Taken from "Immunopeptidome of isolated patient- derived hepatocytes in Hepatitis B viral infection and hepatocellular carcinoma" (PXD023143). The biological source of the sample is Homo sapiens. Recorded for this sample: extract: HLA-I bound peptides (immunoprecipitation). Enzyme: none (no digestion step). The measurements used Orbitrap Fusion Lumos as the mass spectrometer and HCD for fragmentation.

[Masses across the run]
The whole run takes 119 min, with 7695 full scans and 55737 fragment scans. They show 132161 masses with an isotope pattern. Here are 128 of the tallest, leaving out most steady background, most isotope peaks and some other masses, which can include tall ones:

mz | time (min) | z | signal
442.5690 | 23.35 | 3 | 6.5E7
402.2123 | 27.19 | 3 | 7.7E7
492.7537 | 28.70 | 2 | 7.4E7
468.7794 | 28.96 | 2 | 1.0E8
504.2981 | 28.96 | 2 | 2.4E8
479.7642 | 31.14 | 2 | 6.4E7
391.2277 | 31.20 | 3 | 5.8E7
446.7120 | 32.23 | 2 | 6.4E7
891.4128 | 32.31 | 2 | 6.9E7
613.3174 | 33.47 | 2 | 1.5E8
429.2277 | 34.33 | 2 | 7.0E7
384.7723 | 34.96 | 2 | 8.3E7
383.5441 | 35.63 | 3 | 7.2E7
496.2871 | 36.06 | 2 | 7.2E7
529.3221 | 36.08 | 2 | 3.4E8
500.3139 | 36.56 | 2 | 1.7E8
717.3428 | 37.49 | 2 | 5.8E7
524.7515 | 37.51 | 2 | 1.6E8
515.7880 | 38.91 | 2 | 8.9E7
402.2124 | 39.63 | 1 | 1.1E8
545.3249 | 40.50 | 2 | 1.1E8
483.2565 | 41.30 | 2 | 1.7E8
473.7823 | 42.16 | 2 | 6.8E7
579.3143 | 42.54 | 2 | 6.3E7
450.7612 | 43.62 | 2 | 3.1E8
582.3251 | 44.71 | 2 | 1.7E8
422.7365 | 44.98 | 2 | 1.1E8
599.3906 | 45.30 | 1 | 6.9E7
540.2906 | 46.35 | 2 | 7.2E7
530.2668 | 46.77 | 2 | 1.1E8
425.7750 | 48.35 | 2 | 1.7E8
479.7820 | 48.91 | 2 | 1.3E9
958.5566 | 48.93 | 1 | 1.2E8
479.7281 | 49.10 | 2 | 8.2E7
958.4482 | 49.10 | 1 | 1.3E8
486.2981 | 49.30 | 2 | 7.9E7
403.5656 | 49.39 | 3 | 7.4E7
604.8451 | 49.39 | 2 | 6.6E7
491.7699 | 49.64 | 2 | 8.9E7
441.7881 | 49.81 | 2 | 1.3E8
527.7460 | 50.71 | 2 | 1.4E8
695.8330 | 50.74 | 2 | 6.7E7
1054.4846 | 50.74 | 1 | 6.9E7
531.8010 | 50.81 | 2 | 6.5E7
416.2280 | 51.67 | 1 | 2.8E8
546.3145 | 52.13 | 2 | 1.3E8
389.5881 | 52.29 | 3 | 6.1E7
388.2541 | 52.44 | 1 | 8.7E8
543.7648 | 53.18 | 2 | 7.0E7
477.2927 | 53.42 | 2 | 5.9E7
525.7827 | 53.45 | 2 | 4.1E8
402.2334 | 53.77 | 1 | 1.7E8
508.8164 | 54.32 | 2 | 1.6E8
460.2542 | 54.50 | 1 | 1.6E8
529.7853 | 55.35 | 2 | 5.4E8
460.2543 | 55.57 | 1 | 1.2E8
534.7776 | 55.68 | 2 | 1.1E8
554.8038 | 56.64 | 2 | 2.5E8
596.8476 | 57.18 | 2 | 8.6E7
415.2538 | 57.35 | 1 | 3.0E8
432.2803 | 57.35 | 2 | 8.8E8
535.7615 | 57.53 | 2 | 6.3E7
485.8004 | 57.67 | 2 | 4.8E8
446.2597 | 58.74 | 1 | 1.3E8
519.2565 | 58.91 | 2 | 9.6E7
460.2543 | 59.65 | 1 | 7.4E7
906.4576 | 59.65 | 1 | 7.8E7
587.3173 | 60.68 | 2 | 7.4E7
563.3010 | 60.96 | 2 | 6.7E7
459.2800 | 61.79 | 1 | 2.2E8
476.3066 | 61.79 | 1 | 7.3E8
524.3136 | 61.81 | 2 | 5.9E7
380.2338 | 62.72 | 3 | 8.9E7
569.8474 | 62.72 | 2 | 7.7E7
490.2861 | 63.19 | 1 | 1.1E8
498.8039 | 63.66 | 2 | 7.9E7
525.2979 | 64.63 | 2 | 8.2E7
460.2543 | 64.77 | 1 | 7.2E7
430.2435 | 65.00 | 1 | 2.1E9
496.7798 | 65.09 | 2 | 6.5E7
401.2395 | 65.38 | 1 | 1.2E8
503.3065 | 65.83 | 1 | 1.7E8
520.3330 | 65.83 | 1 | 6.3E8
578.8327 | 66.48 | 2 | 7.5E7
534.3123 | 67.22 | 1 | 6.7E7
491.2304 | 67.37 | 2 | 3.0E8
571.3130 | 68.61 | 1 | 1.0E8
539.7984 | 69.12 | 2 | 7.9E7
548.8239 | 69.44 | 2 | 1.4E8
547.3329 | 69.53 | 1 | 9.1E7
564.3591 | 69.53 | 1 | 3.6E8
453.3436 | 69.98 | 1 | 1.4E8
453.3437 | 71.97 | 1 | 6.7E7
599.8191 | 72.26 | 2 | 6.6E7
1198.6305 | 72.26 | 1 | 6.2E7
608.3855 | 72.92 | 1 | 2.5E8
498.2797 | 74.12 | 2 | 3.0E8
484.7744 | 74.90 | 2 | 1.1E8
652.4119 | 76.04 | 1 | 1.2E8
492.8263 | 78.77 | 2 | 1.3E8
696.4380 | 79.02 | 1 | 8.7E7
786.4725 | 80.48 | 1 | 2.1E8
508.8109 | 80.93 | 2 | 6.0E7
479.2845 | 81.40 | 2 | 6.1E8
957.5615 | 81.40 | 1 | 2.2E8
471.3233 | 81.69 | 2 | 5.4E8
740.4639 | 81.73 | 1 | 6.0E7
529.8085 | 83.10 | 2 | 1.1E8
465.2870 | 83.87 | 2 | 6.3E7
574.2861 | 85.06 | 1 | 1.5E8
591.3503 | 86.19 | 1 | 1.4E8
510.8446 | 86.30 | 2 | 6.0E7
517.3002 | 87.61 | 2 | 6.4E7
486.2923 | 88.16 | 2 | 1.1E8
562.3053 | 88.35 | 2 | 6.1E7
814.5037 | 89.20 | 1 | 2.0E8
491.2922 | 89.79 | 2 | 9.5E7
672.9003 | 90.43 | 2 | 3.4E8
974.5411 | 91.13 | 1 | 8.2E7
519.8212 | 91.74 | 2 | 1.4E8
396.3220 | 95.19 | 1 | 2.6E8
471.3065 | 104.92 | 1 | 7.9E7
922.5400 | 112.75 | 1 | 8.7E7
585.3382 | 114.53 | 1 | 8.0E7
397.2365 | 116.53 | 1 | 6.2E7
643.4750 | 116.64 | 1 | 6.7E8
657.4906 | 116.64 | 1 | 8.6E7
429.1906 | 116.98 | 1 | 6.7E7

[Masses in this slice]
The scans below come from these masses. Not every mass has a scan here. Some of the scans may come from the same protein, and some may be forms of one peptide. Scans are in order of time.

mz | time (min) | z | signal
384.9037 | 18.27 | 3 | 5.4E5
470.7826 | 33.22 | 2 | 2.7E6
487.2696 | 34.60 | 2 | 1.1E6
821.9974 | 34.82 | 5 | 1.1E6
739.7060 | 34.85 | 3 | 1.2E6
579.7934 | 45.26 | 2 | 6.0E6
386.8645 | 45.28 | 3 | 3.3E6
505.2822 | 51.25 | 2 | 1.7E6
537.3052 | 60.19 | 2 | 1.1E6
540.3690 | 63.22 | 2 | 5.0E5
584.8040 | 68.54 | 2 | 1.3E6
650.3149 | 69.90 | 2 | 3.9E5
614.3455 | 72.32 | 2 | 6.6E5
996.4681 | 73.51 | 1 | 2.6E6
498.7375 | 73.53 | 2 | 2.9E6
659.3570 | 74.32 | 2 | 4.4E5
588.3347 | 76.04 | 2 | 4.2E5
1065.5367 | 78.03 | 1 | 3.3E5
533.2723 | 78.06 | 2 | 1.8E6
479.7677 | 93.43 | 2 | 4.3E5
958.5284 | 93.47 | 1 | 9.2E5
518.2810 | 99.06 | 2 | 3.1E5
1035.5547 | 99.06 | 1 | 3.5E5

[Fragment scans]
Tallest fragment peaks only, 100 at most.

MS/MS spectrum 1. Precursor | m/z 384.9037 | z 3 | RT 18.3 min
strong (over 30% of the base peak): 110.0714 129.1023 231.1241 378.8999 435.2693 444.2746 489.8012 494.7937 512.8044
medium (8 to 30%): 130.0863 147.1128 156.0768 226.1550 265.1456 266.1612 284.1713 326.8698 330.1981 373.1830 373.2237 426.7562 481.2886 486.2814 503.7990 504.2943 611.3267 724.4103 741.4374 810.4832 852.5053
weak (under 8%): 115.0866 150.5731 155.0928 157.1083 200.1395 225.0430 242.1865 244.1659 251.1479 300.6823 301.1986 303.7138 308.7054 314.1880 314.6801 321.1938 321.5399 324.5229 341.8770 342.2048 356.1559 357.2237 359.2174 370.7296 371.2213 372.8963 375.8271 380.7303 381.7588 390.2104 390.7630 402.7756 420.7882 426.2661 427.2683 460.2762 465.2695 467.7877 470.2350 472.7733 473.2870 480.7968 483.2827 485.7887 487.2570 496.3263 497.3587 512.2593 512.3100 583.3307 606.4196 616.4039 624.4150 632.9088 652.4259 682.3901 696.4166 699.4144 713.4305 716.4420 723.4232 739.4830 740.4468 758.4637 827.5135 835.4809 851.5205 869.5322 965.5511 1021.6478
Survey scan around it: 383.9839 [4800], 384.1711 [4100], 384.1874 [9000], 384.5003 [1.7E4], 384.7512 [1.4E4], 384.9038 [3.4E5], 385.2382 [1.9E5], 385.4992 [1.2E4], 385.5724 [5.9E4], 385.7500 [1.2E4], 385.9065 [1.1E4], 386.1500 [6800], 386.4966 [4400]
Marked peaks: 110.0714 is H immonium | 129.1023 is y1-H2O | 130.0863 is y1-NH3 | 147.1128 is y1 | 242.1865 is int LK | 265.1456 is b4^2+ | 266.1612 is y2-H2O | 284.1713 is y2 | 314.6801 is b5^2+ | 356.1559 is b3-NH3 | 371.2213 is b6^2+ | 373.1830 is b3 | 378.8999 is precursor-H2O^3+ | 390.7630 is y6^2+ | 426.2661 is b7-H2O^2+ | 426.7562 is b7-NH3^2+ | 435.2693 is b7^2+ | 494.7937 is b8-H2O^2+ | 497.3587 is int RVLK | 503.7990 is b8^2+ | 512.2593 is b4-NH3 | 611.3267 is b5-NH3 | 624.4150 is y5 | 723.4232 is b6-H2O | 724.4103 is b6-NH3 | 741.4374 is b6 | 851.5205 is b7-H2O | 852.5053 is b7-NH3 | 869.5322 is b7
Top hit: RTDRVLKHK
P(correct): 99%

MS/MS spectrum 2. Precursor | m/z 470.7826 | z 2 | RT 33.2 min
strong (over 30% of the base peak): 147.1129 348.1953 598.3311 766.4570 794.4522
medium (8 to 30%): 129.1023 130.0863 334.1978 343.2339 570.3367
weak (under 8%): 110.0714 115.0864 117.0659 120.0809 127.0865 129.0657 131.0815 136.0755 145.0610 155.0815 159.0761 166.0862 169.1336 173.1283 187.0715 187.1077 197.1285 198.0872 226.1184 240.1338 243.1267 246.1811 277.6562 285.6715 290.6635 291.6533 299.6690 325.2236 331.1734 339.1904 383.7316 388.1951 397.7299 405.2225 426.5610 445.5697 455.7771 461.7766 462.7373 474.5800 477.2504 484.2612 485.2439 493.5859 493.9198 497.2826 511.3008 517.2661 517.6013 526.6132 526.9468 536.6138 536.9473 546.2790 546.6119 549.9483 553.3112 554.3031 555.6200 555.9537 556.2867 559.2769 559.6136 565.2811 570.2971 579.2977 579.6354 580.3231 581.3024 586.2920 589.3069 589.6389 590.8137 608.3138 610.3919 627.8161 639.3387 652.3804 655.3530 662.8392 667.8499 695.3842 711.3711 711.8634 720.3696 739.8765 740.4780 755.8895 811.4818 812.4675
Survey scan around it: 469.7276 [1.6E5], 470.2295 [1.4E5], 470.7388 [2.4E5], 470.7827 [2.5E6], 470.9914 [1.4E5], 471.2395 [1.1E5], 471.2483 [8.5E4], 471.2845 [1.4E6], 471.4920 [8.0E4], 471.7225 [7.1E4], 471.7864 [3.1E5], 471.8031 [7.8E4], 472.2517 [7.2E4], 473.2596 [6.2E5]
Marked peaks: 127.0865 is int GP-CO | 129.1023 is y1-H2O | 130.0863 is y1-NH3 | 147.1129 is y1 | 155.0815 is int GP | 169.1336 is int PV-CO | 197.1285 is int PV | 243.1267 is b5^2+ | 246.1811 is y2 | 290.6635 is b6-H2O^2+ | 299.6690 is b6^2+ | 325.2236 is y3-H2O | 331.1734 is b3 | 339.1904 is b7-H2O^2+ | 343.2339 is y3 | 348.1953 is b7^2+ | 388.1951 is b4 | 397.7299 is b8^2+ | 461.7766 is precursor-H2O^2+ | 485.2439 is b5 | 570.3367 is a6 | 580.3231 is b6-H2O | 581.3024 is b6-NH3 | 598.3311 is b6 | 610.3919 is y6 | 695.3842 is b7 | 766.4570 is a8 | 794.4522 is b8
Top hit: SSRGPLPVK
P(correct): 99%

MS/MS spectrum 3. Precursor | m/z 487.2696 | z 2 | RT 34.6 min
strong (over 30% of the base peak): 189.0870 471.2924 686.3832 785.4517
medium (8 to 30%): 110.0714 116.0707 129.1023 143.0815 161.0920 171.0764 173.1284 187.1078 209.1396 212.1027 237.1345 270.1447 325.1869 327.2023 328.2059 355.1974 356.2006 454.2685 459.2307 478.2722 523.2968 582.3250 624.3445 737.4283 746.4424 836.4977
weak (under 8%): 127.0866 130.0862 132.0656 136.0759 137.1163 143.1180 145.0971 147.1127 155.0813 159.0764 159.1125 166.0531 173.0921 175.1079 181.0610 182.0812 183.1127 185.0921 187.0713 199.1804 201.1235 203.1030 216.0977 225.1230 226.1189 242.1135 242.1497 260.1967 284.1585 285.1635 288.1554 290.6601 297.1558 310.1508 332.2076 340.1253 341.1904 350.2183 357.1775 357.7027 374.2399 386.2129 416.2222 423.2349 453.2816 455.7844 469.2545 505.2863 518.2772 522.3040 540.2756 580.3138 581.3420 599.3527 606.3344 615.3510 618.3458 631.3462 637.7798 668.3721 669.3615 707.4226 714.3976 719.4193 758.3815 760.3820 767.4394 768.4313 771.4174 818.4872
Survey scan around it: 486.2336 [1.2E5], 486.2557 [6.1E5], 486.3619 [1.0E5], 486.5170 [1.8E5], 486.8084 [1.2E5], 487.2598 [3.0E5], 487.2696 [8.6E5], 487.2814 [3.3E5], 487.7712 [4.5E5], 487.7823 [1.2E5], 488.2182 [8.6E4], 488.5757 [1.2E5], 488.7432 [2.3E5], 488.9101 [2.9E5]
Marked peaks: 129.1023 is y1-H2O | 130.0862 is y1-NH3 | 147.1127 is y1 | 159.1125 is int VS-CO | 161.0920 is a2 | 171.0764 is b2-H2O | 173.1284 is int TV-CO | 183.1127 is int TV-H2O | 187.1078 is int VS | 189.0870 is b2 | 201.1235 is int TV | 212.1027 is int PN | 216.0977 is int SQ | 226.1189 is int QP | 260.1967 is y2 | 270.1447 is b3-H2O | 288.1554 is b3 | 325.1869 is int PNL | 357.1775 is b4-H2O | 374.2399 is y3 | 453.2816 is y4-H2O | 454.2685 is y4-NH3 | 471.2924 is y4 | 582.3250 is y5-NH3 | 599.3527 is y5 | 668.3721 is y6-H2O | 669.3615 is y6-NH3 | 686.3832 is y6 | 767.4394 is y7-H2O | 768.4313 is y7-NH3 | 785.4517 is y7
Top hit: STVSQPNLK
P(correct): 99%

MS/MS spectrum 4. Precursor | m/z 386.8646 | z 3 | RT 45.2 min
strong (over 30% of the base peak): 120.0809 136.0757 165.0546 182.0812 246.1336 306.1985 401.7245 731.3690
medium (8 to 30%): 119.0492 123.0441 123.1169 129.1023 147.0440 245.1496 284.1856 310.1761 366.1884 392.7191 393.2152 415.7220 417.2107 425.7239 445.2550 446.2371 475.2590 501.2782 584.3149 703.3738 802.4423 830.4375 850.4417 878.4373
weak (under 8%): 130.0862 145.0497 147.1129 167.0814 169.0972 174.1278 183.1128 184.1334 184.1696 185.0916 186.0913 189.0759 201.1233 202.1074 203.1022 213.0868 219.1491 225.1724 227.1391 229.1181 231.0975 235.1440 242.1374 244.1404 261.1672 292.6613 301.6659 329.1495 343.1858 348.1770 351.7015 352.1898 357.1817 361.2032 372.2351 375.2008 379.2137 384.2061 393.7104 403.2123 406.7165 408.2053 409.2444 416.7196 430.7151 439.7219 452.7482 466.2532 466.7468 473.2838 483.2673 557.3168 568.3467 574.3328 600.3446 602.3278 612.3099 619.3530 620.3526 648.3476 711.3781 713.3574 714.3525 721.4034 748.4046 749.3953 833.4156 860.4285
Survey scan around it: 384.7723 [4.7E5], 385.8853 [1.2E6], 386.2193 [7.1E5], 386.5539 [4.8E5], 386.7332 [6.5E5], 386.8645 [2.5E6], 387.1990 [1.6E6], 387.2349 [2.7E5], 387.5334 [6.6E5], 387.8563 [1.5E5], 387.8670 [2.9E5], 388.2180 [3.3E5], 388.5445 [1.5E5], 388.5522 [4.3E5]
Marked peaks: 120.0809 is F immonium | 136.0757 is Y immonium | 182.0812 is y1 | 242.1374 is b4-H2O^2+ | 244.1404 is b2 | 292.6613 is b5-H2O^2+ | 301.6659 is b5^2+ | 329.1495 is y2 | 357.1817 is b6-H2O^2+ | 366.1884 is b6^2+ | 372.2351 is b3 | 406.7165 is b7-H2O^2+ | 415.7220 is b7^2+ | 473.2838 is a4 | 483.2673 is b4-H2O | 501.2782 is b4 | 574.3328 is a5 | 584.3149 is b5-H2O | 602.3278 is b5 | 703.3738 is a6 | 713.3574 is b6-H2O | 731.3690 is b6 | 802.4423 is a7 | 830.4375 is b7
Top hit: RSKETEVFY
P(correct): 99%

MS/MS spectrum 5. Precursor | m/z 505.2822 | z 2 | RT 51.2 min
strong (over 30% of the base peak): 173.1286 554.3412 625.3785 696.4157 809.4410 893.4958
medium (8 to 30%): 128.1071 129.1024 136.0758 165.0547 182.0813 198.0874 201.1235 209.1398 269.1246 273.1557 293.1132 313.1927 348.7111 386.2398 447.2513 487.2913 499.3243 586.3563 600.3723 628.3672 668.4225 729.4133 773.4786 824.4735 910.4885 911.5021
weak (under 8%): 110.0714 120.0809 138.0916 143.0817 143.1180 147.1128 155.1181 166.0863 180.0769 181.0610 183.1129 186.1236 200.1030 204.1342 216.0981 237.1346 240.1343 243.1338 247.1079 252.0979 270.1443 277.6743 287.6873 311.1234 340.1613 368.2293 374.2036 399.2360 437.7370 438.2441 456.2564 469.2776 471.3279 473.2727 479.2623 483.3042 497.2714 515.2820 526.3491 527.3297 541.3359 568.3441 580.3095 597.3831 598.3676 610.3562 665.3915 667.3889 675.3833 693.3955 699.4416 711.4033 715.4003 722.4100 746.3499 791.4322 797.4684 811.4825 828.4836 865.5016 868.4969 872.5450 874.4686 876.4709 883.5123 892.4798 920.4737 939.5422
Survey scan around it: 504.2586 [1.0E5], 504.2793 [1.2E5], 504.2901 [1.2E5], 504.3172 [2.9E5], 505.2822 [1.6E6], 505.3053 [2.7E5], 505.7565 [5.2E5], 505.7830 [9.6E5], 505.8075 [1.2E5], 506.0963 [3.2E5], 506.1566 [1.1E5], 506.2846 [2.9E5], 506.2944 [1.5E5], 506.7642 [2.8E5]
Marked peaks: 136.0758 is Y immonium | 173.1286 is a2 | 182.0813 is y1 | 183.1129 is b2-H2O | 201.1235 is b2 | 270.1443 is b3-H2O | 273.1557 is int SGK | 293.1132 is y2-H2O | 311.1234 is y2 | 374.2036 is int TSGK | 386.2398 is int SGKI | 473.2727 is b5 | 568.3441 is b6-H2O | 586.3563 is b6 | 665.3915 is y5 | 699.4416 is b7 | 722.4100 is y6 | 791.4322 is y7-H2O | 809.4410 is y7 | 828.4836 is b8 | 892.4798 is y8-H2O | 910.4885 is y8
Top hit: VTSGKIIEY
P(correct): 99%
Probable second peptide in the scan: HVIETLIGK [z=2] - 147.1128 is y1 | 204.1342 is y2 | 237.1346 is b2 | 479.2623 is b4 | 580.3095 is b5 | 693.3955 is b6 | 773.4786 is y7 | 872.5450 is y8

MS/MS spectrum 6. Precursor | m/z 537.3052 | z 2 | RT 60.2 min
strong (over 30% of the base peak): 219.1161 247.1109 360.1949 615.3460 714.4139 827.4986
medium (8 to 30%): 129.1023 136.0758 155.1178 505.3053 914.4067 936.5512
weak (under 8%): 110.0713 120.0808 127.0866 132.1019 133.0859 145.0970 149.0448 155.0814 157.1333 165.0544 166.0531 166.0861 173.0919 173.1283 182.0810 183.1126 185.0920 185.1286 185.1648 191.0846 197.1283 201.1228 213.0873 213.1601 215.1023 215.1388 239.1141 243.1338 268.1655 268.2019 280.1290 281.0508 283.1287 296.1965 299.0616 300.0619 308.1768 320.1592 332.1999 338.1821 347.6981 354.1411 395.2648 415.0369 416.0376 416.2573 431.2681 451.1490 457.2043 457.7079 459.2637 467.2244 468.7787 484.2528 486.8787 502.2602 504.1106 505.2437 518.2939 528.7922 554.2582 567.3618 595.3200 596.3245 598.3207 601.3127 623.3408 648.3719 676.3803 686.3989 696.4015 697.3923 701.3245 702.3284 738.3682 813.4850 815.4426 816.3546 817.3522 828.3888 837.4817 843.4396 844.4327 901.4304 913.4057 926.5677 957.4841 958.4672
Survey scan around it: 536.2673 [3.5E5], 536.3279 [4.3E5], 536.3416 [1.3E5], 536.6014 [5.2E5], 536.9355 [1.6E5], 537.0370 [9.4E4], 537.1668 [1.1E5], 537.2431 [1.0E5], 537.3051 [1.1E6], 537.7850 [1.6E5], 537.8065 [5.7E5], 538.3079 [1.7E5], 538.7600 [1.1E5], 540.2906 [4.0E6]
Marked peaks: 132.1019 is y1 | 183.1126 is b2-CH4SO | 185.1648 is int VI-CO | 197.1283 is int VP | 213.1601 is int VI | 219.1161 is a2 | 243.1338 is y2-H2O | 247.1109 is b2 | 296.1965 is b3-CH4SO | 308.1768 is y5^2+ | 332.1999 is a3 | 360.1949 is b3 | 395.2648 is b4-CH4SO | 431.2681 is a4 | 459.2637 is b4 | 484.2528 is int PTRE | 505.3053 is precursor-CH4SO^2+ | 518.2939 is y4 | 528.7922 is precursor-NH3^2+ | 598.3207 is y5-NH3 | 615.3460 is y5 | 696.4015 is y6-H2O | 697.3923 is y6-NH3 | 714.4139 is y6 | 827.4986 is y7 | 926.5677 is y8
Top hit: M[+15.9949]VIVPTREL
P(correct): 99%

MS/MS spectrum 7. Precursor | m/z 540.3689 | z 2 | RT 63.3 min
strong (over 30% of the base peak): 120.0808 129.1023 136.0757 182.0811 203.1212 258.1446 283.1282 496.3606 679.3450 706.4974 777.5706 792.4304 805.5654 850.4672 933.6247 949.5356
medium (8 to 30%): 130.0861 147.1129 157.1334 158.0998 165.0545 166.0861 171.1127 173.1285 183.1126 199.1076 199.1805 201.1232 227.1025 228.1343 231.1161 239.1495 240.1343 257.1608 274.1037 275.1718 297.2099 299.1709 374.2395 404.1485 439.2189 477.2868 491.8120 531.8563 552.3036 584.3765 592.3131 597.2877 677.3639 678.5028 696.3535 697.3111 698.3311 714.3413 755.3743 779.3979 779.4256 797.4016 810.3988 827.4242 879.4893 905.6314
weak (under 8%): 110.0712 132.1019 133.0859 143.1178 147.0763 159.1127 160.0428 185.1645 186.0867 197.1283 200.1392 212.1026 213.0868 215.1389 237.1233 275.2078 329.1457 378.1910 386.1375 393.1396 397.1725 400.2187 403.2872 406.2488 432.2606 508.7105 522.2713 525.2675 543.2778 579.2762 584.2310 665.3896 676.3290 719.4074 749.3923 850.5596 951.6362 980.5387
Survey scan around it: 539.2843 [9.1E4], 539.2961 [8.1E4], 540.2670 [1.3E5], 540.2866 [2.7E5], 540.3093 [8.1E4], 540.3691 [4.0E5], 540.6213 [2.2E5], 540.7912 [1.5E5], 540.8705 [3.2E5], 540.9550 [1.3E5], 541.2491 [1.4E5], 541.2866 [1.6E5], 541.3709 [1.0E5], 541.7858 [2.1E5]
Marked peaks: 129.1023 is y1-H2O | 130.0861 is y1-NH3 | 147.1129 is y1 | 257.1608 is y2-H2O | 258.1446 is y2-NH3 | 275.1718 is y2 | 297.2099 is b5^2+ | 374.2395 is y3 | 403.2872 is b7^2+ | 496.3606 is b4 | 531.8563 is precursor-NH3^2+ | 584.3765 is y5 | 678.5028 is a6 | 706.4974 is b6 | 777.5706 is a7 | 805.5654 is b7 | 905.6314 is a8 | 933.6247 is b8
Top hit: RILLPIVQK
P(correct): 99%

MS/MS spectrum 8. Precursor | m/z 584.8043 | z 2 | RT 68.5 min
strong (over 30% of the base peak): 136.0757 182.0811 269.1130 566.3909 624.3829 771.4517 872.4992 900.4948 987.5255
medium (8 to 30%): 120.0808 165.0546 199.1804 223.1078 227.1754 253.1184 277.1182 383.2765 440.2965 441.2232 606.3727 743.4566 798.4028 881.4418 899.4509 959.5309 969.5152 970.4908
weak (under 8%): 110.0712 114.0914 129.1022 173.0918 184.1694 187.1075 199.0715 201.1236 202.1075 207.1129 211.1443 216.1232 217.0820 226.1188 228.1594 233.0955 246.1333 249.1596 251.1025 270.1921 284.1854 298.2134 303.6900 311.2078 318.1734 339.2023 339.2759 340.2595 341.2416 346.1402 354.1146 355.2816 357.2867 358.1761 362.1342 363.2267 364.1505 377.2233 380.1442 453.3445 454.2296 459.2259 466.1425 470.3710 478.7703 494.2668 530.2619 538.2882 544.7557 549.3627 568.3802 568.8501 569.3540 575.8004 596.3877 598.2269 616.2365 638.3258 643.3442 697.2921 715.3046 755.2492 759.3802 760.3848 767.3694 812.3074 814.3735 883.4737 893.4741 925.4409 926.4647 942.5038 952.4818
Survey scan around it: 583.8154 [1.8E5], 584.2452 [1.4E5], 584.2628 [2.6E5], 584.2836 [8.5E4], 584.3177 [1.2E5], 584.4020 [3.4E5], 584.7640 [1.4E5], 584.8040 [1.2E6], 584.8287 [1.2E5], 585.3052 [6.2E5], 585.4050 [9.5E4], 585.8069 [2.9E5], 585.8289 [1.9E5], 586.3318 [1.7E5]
Marked peaks: 120.0808 is F immonium | 136.0757 is Y immonium | 182.0811 is y1 | 199.0715 is int ES-H2O | 199.1804 is int LL-CO | 217.0820 is int ES | 227.1754 is int LL | 251.1025 is y2-H2O | 269.1130 is y2 | 270.1921 is b2 | 277.1182 is int FE | 303.6900 is b6-H2O^2+ | 346.1402 is int SFE-H2O | 355.2816 is a3 | 364.1505 is int SFE | 377.2233 is b7-H2O^2+ | 380.1442 is y3-H2O | 383.2765 is b3 | 440.2965 is b4 | 494.2668 is b9^2+ | 575.8004 is precursor-H2O^2+ | 596.3877 is a6 | 606.3727 is b6-H2O | 624.3829 is b6 | 743.4566 is a7 | 771.4517 is b7 | 872.4992 is a8 | 883.4737 is b8-NH3 | 900.4948 is b8 | 959.5309 is a9 | 969.5152 is b9-H2O | 970.4908 is b9-NH3 | 987.5255 is b9
Top hit: RLLGPSFESY
P(correct): 95%

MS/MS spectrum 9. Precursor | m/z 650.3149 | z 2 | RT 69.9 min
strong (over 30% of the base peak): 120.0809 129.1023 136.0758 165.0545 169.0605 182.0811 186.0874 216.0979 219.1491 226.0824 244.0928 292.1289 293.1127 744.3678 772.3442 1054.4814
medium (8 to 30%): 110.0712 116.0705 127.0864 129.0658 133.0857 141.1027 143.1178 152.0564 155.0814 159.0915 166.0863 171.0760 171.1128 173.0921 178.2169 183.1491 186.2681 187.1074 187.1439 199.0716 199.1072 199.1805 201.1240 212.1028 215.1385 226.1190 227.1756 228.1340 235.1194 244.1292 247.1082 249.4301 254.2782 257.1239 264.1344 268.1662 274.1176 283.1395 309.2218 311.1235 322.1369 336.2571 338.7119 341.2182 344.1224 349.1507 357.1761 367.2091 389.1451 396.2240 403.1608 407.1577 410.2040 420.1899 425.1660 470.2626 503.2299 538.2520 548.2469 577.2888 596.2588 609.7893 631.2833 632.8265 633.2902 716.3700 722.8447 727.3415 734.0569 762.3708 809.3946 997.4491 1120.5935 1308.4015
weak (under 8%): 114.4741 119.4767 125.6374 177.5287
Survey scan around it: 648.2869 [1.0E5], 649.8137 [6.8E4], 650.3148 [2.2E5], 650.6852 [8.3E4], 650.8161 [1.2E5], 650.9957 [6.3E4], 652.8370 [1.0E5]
Marked peaks: 136.0758 is Y immonium | 169.0605 is b2-NH3 | 182.0811 is y1 | 186.0874 is b2 | 293.1127 is y2-H2O | 311.1235 is y2 | 341.2182 is int LIN | 349.1507 is b3 | 357.1761 is int INE | 407.1577 is y3-H2O | 420.1899 is int QYQ | 425.1660 is y3 | 470.2626 is int LINE | 538.2520 is y4 | 548.2469 is b5 | 631.2833 is b6-H2O | 744.3678 is b7-H2O | 762.3708 is b7
Top hit: GQYQATLINEY
P(correct): 99%

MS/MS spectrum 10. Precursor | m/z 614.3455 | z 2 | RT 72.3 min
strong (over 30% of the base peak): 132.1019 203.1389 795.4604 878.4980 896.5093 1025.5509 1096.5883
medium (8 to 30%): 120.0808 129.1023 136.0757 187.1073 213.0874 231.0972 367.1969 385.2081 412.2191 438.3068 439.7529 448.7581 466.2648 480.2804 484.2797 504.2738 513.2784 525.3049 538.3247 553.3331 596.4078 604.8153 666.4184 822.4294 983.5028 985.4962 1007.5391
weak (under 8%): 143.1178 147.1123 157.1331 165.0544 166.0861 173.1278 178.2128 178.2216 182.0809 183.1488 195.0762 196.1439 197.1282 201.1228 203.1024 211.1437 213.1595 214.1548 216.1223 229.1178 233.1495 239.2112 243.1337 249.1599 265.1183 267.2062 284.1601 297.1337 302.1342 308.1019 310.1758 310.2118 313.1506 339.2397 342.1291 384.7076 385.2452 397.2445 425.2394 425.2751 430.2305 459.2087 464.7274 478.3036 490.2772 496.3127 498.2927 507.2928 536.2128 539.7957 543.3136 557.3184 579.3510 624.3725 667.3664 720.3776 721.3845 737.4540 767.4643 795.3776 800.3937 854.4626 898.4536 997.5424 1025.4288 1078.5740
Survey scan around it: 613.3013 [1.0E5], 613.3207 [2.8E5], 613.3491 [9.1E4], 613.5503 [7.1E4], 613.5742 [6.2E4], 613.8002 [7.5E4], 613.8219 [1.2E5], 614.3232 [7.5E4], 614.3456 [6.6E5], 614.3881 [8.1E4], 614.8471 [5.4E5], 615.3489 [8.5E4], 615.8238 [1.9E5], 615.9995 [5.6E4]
Marked peaks: 132.1019 is y1 | 183.1488 is int PL-CO | 201.1228 is int DI-CO | 203.1024 is int ET-CO | 203.1389 is y2 | 211.1437 is int PL | 213.0874 is int ET-H2O | 213.1595 is int LV | 229.1178 is int DI | 231.0972 is int ET | 243.1337 is int IE | 302.1342 is int TEA | 310.2118 is int PLV | 339.2397 is b3 | 425.2394 is int PLVD | 438.3068 is b4 | 439.7529 is b8-H2O^2+ | 448.7581 is b8^2+ | 459.2087 is int DIET | 504.2738 is b9-H2O^2+ | 513.2784 is b9^2+ | 538.3247 is int PLVDI | 539.7957 is b10-H2O^2+ | 553.3331 is b5 | 666.4184 is b6 | 667.3664 is int PLVDIE | 767.4643 is a7 | 795.4604 is b7 | 878.4980 is b8-H2O | 896.5093 is b8 | 1007.5391 is b9-H2O | 1025.5509 is b9 | 1078.5740 is b10-H2O | 1096.5883 is b10
Top hit: KPLVDIETEAL
P(correct): 99%

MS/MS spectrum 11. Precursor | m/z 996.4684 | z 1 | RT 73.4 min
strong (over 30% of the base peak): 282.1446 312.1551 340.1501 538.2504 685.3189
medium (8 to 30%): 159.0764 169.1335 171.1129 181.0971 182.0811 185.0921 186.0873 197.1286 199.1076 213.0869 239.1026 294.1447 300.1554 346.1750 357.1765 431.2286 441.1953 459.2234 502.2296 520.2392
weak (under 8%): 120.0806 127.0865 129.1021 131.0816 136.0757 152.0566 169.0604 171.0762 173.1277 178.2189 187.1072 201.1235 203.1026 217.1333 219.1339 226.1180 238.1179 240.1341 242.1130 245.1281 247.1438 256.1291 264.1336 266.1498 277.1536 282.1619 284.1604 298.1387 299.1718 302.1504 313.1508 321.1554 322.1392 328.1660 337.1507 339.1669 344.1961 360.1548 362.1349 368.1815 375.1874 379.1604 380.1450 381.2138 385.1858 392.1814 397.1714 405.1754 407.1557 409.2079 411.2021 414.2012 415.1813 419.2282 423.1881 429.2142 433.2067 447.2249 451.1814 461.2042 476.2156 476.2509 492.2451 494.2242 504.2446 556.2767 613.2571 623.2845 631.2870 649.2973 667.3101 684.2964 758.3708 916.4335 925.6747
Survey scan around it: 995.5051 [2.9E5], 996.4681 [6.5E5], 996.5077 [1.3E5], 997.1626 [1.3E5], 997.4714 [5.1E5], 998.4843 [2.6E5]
Marked peaks: 120.0806 is F immonium | 131.0816 is int TG-CO | 136.0757 is Y immonium | 159.0764 is int TG | 169.1335 is int PV-CO | 171.1129 is int PT-CO | 181.0971 is int PT-H2O | 182.0811 is y1 | 185.0921 is a2 | 197.1286 is int PV | 199.1076 is int PT | 203.1026 is int TT | 213.0869 is b2 | 217.1333 is int FP-CO | 239.1026 is y2 | 245.1281 is int FP | 247.1438 is int VF | 282.1446 is int PTT-H2O | 284.1604 is a3 | 300.1554 is int PTT | 312.1551 is b3 | 322.1392 is y3-H2O | 328.1660 is int FPT-H2O | 340.1501 is y3 | 344.1961 is int PVF | 346.1750 is int FPT | 357.1765 is int PTTG | 423.1881 is y4-H2O | 431.2286 is a4 | 441.1953 is y4 | 447.2249 is int FPTT | 459.2234 is b4 | 520.2392 is y5-H2O | 538.2504 is y5 | 556.2767 is b5 | 667.3101 is y6-H2O | 685.3189 is y6 | 758.3708 is b7
Top hit: DPVFPTTGY
P(correct): 99%

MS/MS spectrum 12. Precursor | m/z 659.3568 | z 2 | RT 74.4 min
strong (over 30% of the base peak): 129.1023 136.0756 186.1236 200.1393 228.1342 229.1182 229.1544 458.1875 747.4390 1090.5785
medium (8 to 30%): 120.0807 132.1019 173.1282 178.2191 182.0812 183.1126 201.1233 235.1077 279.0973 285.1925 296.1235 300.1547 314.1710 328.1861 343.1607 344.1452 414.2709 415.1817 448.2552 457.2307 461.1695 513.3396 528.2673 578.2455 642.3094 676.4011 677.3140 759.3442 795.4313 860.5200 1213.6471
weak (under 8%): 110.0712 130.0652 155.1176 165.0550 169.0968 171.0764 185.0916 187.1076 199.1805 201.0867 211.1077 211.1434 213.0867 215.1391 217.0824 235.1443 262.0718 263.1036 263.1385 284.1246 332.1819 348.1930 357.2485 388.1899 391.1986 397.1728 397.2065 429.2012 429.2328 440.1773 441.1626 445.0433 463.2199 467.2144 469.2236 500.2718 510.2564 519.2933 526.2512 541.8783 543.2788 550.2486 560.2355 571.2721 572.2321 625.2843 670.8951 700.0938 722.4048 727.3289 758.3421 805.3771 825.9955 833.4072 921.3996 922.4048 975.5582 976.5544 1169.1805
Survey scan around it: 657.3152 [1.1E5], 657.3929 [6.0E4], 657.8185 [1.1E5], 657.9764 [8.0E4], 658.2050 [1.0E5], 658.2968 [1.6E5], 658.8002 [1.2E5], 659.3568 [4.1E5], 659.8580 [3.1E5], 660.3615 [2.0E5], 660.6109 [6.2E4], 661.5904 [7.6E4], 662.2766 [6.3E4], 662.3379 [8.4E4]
Marked peaks: 132.1019 is y1 | 136.0756 is Y immonium | 186.1236 is int GK | 200.1393 is a2 | 201.1233 is int LD-CO | 211.1077 is b2-NH3 | 211.1434 is y2-H2O | 228.1342 is b2 | 229.1182 is int LD | 229.1544 is y2 | 235.1077 is int AY | 235.1443 is int YV-CO | 263.1385 is int YV | 285.1925 is int VGK | 300.1547 is int DIA | 343.1607 is b3 | 344.1452 is int LDD | 348.1930 is int IAY | 357.2485 is y3 | 391.1986 is int AYVG | 414.2709 is y4 | 415.1817 is int DDIA | 440.1773 is b4-H2O | 441.1626 is b4-NH3 | 448.2552 is int YVGK | 457.2307 is int LDDI | 458.1875 is b4 | 463.2199 is int DIAY | 513.3396 is y5 | 543.2788 is a5 | 571.2721 is b5 | 625.2843 is b6-NH3 | 642.3094 is b6 | 676.4011 is y6 | 747.4390 is y7 | 805.3771 is b7 | 860.5200 is y8 | 975.5582 is y9 | 1090.5785 is y10
Top hit: NLDDIAYVGKPL
P(correct): 99%

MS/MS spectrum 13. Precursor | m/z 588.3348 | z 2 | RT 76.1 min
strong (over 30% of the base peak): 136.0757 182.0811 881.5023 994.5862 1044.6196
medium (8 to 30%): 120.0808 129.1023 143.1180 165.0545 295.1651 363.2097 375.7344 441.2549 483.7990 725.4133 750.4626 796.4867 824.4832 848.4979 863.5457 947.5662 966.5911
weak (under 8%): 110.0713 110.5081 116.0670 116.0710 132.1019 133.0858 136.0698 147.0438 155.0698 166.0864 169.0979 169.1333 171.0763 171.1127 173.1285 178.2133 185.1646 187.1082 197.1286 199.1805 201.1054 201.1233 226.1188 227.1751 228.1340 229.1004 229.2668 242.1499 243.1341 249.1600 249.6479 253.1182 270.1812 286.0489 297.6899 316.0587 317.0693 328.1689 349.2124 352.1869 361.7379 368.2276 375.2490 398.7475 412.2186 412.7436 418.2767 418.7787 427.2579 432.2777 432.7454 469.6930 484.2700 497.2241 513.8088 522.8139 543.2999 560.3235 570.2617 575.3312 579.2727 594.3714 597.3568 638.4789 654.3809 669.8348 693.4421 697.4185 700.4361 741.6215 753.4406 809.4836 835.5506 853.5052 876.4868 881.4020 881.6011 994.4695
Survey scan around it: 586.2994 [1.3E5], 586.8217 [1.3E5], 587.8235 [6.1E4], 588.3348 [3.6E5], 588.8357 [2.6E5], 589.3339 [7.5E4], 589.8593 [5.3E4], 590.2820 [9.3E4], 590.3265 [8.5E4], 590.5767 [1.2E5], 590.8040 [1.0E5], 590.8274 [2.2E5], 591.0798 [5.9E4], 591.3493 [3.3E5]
Marked peaks: 136.0757 is Y immonium | 143.1180 is int GL-CO | 169.1333 is int PV-CO | 171.1127 is int GL | 182.0811 is y1 | 197.1286 is int PV | 201.1054 is a2 | 228.1340 is int QV | 229.1004 is b2 | 242.1499 is int LQ | 270.1812 is int VGL | 295.1651 is y2 | 328.1689 is b3 | 352.1869 is y3 | 363.2097 is b6^2+ | 412.7436 is b7^2+ | 432.7454 is b8-NH3^2+ | 441.2549 is b8^2+ | 484.2700 is b4 | 522.8139 is y9^2+ | 594.3714 is int PVRLQ | 597.3568 is b5 | 693.4421 is int PVRLQV | 697.4185 is a6 | 725.4133 is b6 | 796.4867 is a7 | 824.4832 is b7 | 848.4979 is y7 | 853.5052 is a8 | 881.5023 is b8 | 947.5662 is y8 | 966.5911 is a9 | 994.5862 is b9 | 1044.6196 is y9
Top hit: MPVRLQVGLY
P(correct): 99%

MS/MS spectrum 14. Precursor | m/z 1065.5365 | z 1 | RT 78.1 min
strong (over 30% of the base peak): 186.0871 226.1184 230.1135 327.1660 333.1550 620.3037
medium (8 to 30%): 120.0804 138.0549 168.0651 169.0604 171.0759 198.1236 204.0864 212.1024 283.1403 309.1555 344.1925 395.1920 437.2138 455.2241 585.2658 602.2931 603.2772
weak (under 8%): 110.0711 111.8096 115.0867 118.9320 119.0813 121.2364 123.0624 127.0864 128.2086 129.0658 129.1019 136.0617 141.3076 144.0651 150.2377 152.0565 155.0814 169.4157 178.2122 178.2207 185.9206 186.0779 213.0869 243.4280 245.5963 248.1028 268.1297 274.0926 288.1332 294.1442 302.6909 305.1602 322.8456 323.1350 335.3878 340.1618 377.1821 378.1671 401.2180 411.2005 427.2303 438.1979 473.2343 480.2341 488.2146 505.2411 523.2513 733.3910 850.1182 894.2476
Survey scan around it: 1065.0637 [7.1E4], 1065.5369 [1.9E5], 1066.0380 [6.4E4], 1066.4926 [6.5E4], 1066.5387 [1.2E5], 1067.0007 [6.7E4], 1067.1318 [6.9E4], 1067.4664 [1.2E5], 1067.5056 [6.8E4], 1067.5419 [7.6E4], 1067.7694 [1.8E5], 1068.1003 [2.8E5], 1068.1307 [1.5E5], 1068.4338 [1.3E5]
Marked peaks: 120.0804 is F immonium | 186.0871 is b2 | 294.1442 is y2 | 305.1602 is a3 | 309.1555 is int PQT-H2O | 327.1660 is int PQT | 333.1550 is b3 | 377.1821 is y3-H2O | 395.1920 is y3 | 455.2241 is int PQTQ | 505.2411 is y4-H2O | 523.2513 is y4 | 602.2931 is y5-H2O | 603.2772 is y5-NH3 | 620.3037 is y5 | 733.3910 is y6
Top hit: GQFLPQTQF
P(correct): 99%

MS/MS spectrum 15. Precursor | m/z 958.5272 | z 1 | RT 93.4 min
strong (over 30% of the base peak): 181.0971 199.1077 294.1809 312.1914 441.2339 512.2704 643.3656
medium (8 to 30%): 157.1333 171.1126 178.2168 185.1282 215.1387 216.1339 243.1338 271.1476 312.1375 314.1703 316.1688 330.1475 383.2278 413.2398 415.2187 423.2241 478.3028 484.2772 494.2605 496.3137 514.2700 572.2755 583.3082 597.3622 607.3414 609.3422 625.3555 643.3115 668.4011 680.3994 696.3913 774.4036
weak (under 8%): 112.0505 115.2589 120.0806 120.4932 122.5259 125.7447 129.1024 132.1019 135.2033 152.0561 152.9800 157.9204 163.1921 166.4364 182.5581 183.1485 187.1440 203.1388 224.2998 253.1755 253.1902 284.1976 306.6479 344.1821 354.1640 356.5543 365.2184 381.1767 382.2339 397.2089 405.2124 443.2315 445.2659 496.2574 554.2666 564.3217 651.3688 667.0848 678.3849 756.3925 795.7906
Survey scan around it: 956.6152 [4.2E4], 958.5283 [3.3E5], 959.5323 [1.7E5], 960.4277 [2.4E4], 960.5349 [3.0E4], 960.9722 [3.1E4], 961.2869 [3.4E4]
Marked peaks: 132.1019 is y1 | 157.1333 is a2 | 185.1282 is b2 | 203.1388 is y2 | 314.1703 is y3-H2O | 316.1688 is b3 | 445.2659 is y4 | 496.2574 is b5-H2O | 514.2700 is b5 | 609.3422 is b6-H2O | 625.3555 is y6-H2O | 643.3656 is y6 | 756.3925 is b7 | 774.4036 is y7
Top hit: ALMPTLEAL
P(correct): 99%

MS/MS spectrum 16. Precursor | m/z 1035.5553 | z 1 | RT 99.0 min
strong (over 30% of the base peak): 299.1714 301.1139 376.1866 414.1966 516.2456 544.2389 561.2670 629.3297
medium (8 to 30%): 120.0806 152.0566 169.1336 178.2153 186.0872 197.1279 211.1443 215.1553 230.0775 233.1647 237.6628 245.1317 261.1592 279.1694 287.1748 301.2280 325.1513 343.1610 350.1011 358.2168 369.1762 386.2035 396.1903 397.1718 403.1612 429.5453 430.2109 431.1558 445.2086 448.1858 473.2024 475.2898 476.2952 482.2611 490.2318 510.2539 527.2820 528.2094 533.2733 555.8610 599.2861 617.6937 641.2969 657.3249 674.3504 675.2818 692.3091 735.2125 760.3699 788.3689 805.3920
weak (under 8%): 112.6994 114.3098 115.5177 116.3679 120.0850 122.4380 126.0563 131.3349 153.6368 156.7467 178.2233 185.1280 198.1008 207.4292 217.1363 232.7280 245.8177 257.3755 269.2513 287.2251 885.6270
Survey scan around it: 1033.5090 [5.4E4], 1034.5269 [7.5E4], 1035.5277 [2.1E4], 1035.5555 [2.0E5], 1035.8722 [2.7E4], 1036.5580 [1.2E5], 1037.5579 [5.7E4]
Marked peaks: 120.0806 is F immonium | 233.1647 is a2 | 261.1592 is b2 | 299.1714 is int NAI | 301.1139 is int DNA | 343.1610 is int LDN | 358.2168 is int IMI | 376.1866 is b3 | 414.1966 is int LDNA | 430.2109 is int NAIM | 473.2024 is b4-NH3 | 475.2898 is y4 | 490.2318 is b4 | 533.2733 is a5 | 544.2389 is b5-NH3 | 561.2670 is b5 | 657.3249 is b6-NH3 | 674.3504 is b6 | 788.3689 is b7-NH3 | 805.3920 is b7
Top hit: FLDNAIMIV
P(correct): 98%

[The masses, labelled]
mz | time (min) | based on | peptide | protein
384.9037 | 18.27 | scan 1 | RTDRVLKHK | ZNF148
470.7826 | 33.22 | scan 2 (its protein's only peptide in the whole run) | SSRGPLPVK | RBMX (or a close relative) (rests on one peptide)
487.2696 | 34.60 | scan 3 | STVSQPNLK | CCNY
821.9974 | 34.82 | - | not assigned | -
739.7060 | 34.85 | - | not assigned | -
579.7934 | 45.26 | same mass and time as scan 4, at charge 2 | RSKETEVFY | EPAS1
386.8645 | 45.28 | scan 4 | RSKETEVFY | EPAS1
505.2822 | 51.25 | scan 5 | VTSGKIIEY | HCFC1
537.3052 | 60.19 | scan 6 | M[+15.9949]VIVPTREL | DDX6
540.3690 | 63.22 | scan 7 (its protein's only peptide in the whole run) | RILLPIVQK | ZRANB3 (rests on one peptide)
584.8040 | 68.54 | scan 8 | RLLGPSFESY | EPAS1
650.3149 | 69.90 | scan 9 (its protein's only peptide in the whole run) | GQYQATLINEY | CHERP (rests on one peptide)
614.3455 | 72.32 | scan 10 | KPLVDIETEAL | DBT
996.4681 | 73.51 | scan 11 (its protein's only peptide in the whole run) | DPVFPTTGY | TMEM176B (rests on one peptide)
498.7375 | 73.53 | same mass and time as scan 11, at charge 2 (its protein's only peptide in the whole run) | DPVFPTTGY | TMEM176B (rests on one peptide)
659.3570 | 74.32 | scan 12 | NLDDIAYVGKPL | DBT
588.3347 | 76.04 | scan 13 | MPVRLQVGLY | CHST15
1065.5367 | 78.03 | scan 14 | GQFLPQTQF | EP300
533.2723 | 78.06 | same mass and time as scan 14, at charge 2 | GQFLPQTQF | EP300
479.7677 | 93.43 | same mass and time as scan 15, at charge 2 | ALMPTLEAL | EP300 (or a close relative)
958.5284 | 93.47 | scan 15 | ALMPTLEAL | EP300 (or a close relative)
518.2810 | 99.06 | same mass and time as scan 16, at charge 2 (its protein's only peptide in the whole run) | FLDNAIMIV | TMEM65 (rests on one peptide)
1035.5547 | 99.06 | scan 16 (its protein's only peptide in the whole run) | FLDNAIMIV | TMEM65 (rests on one peptide)

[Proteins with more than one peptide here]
- Scans 4 and 8: 2 peptides of Endothelial PAS domain-containing protein 1 (EPAS1, Q99814). These scans cover residues 27-35 and 825-834 of its 870 residues.
- Scans 10 and 12: 2 peptides of Lipoamide acyltransferase component of branched-chain alpha-keto acid dehydrogenase complex, mitochondrial (DBT, P11182). These scans cover residues 124-143 of its 482 residues.
- Scans 14 and 15: 2 peptides of Histone acetyltransferase p300 (EP300, Q09472). These scans cover residues 762-770 and 1057-1065 of its 2414 residues. 1 of the peptides could also come from a close relative.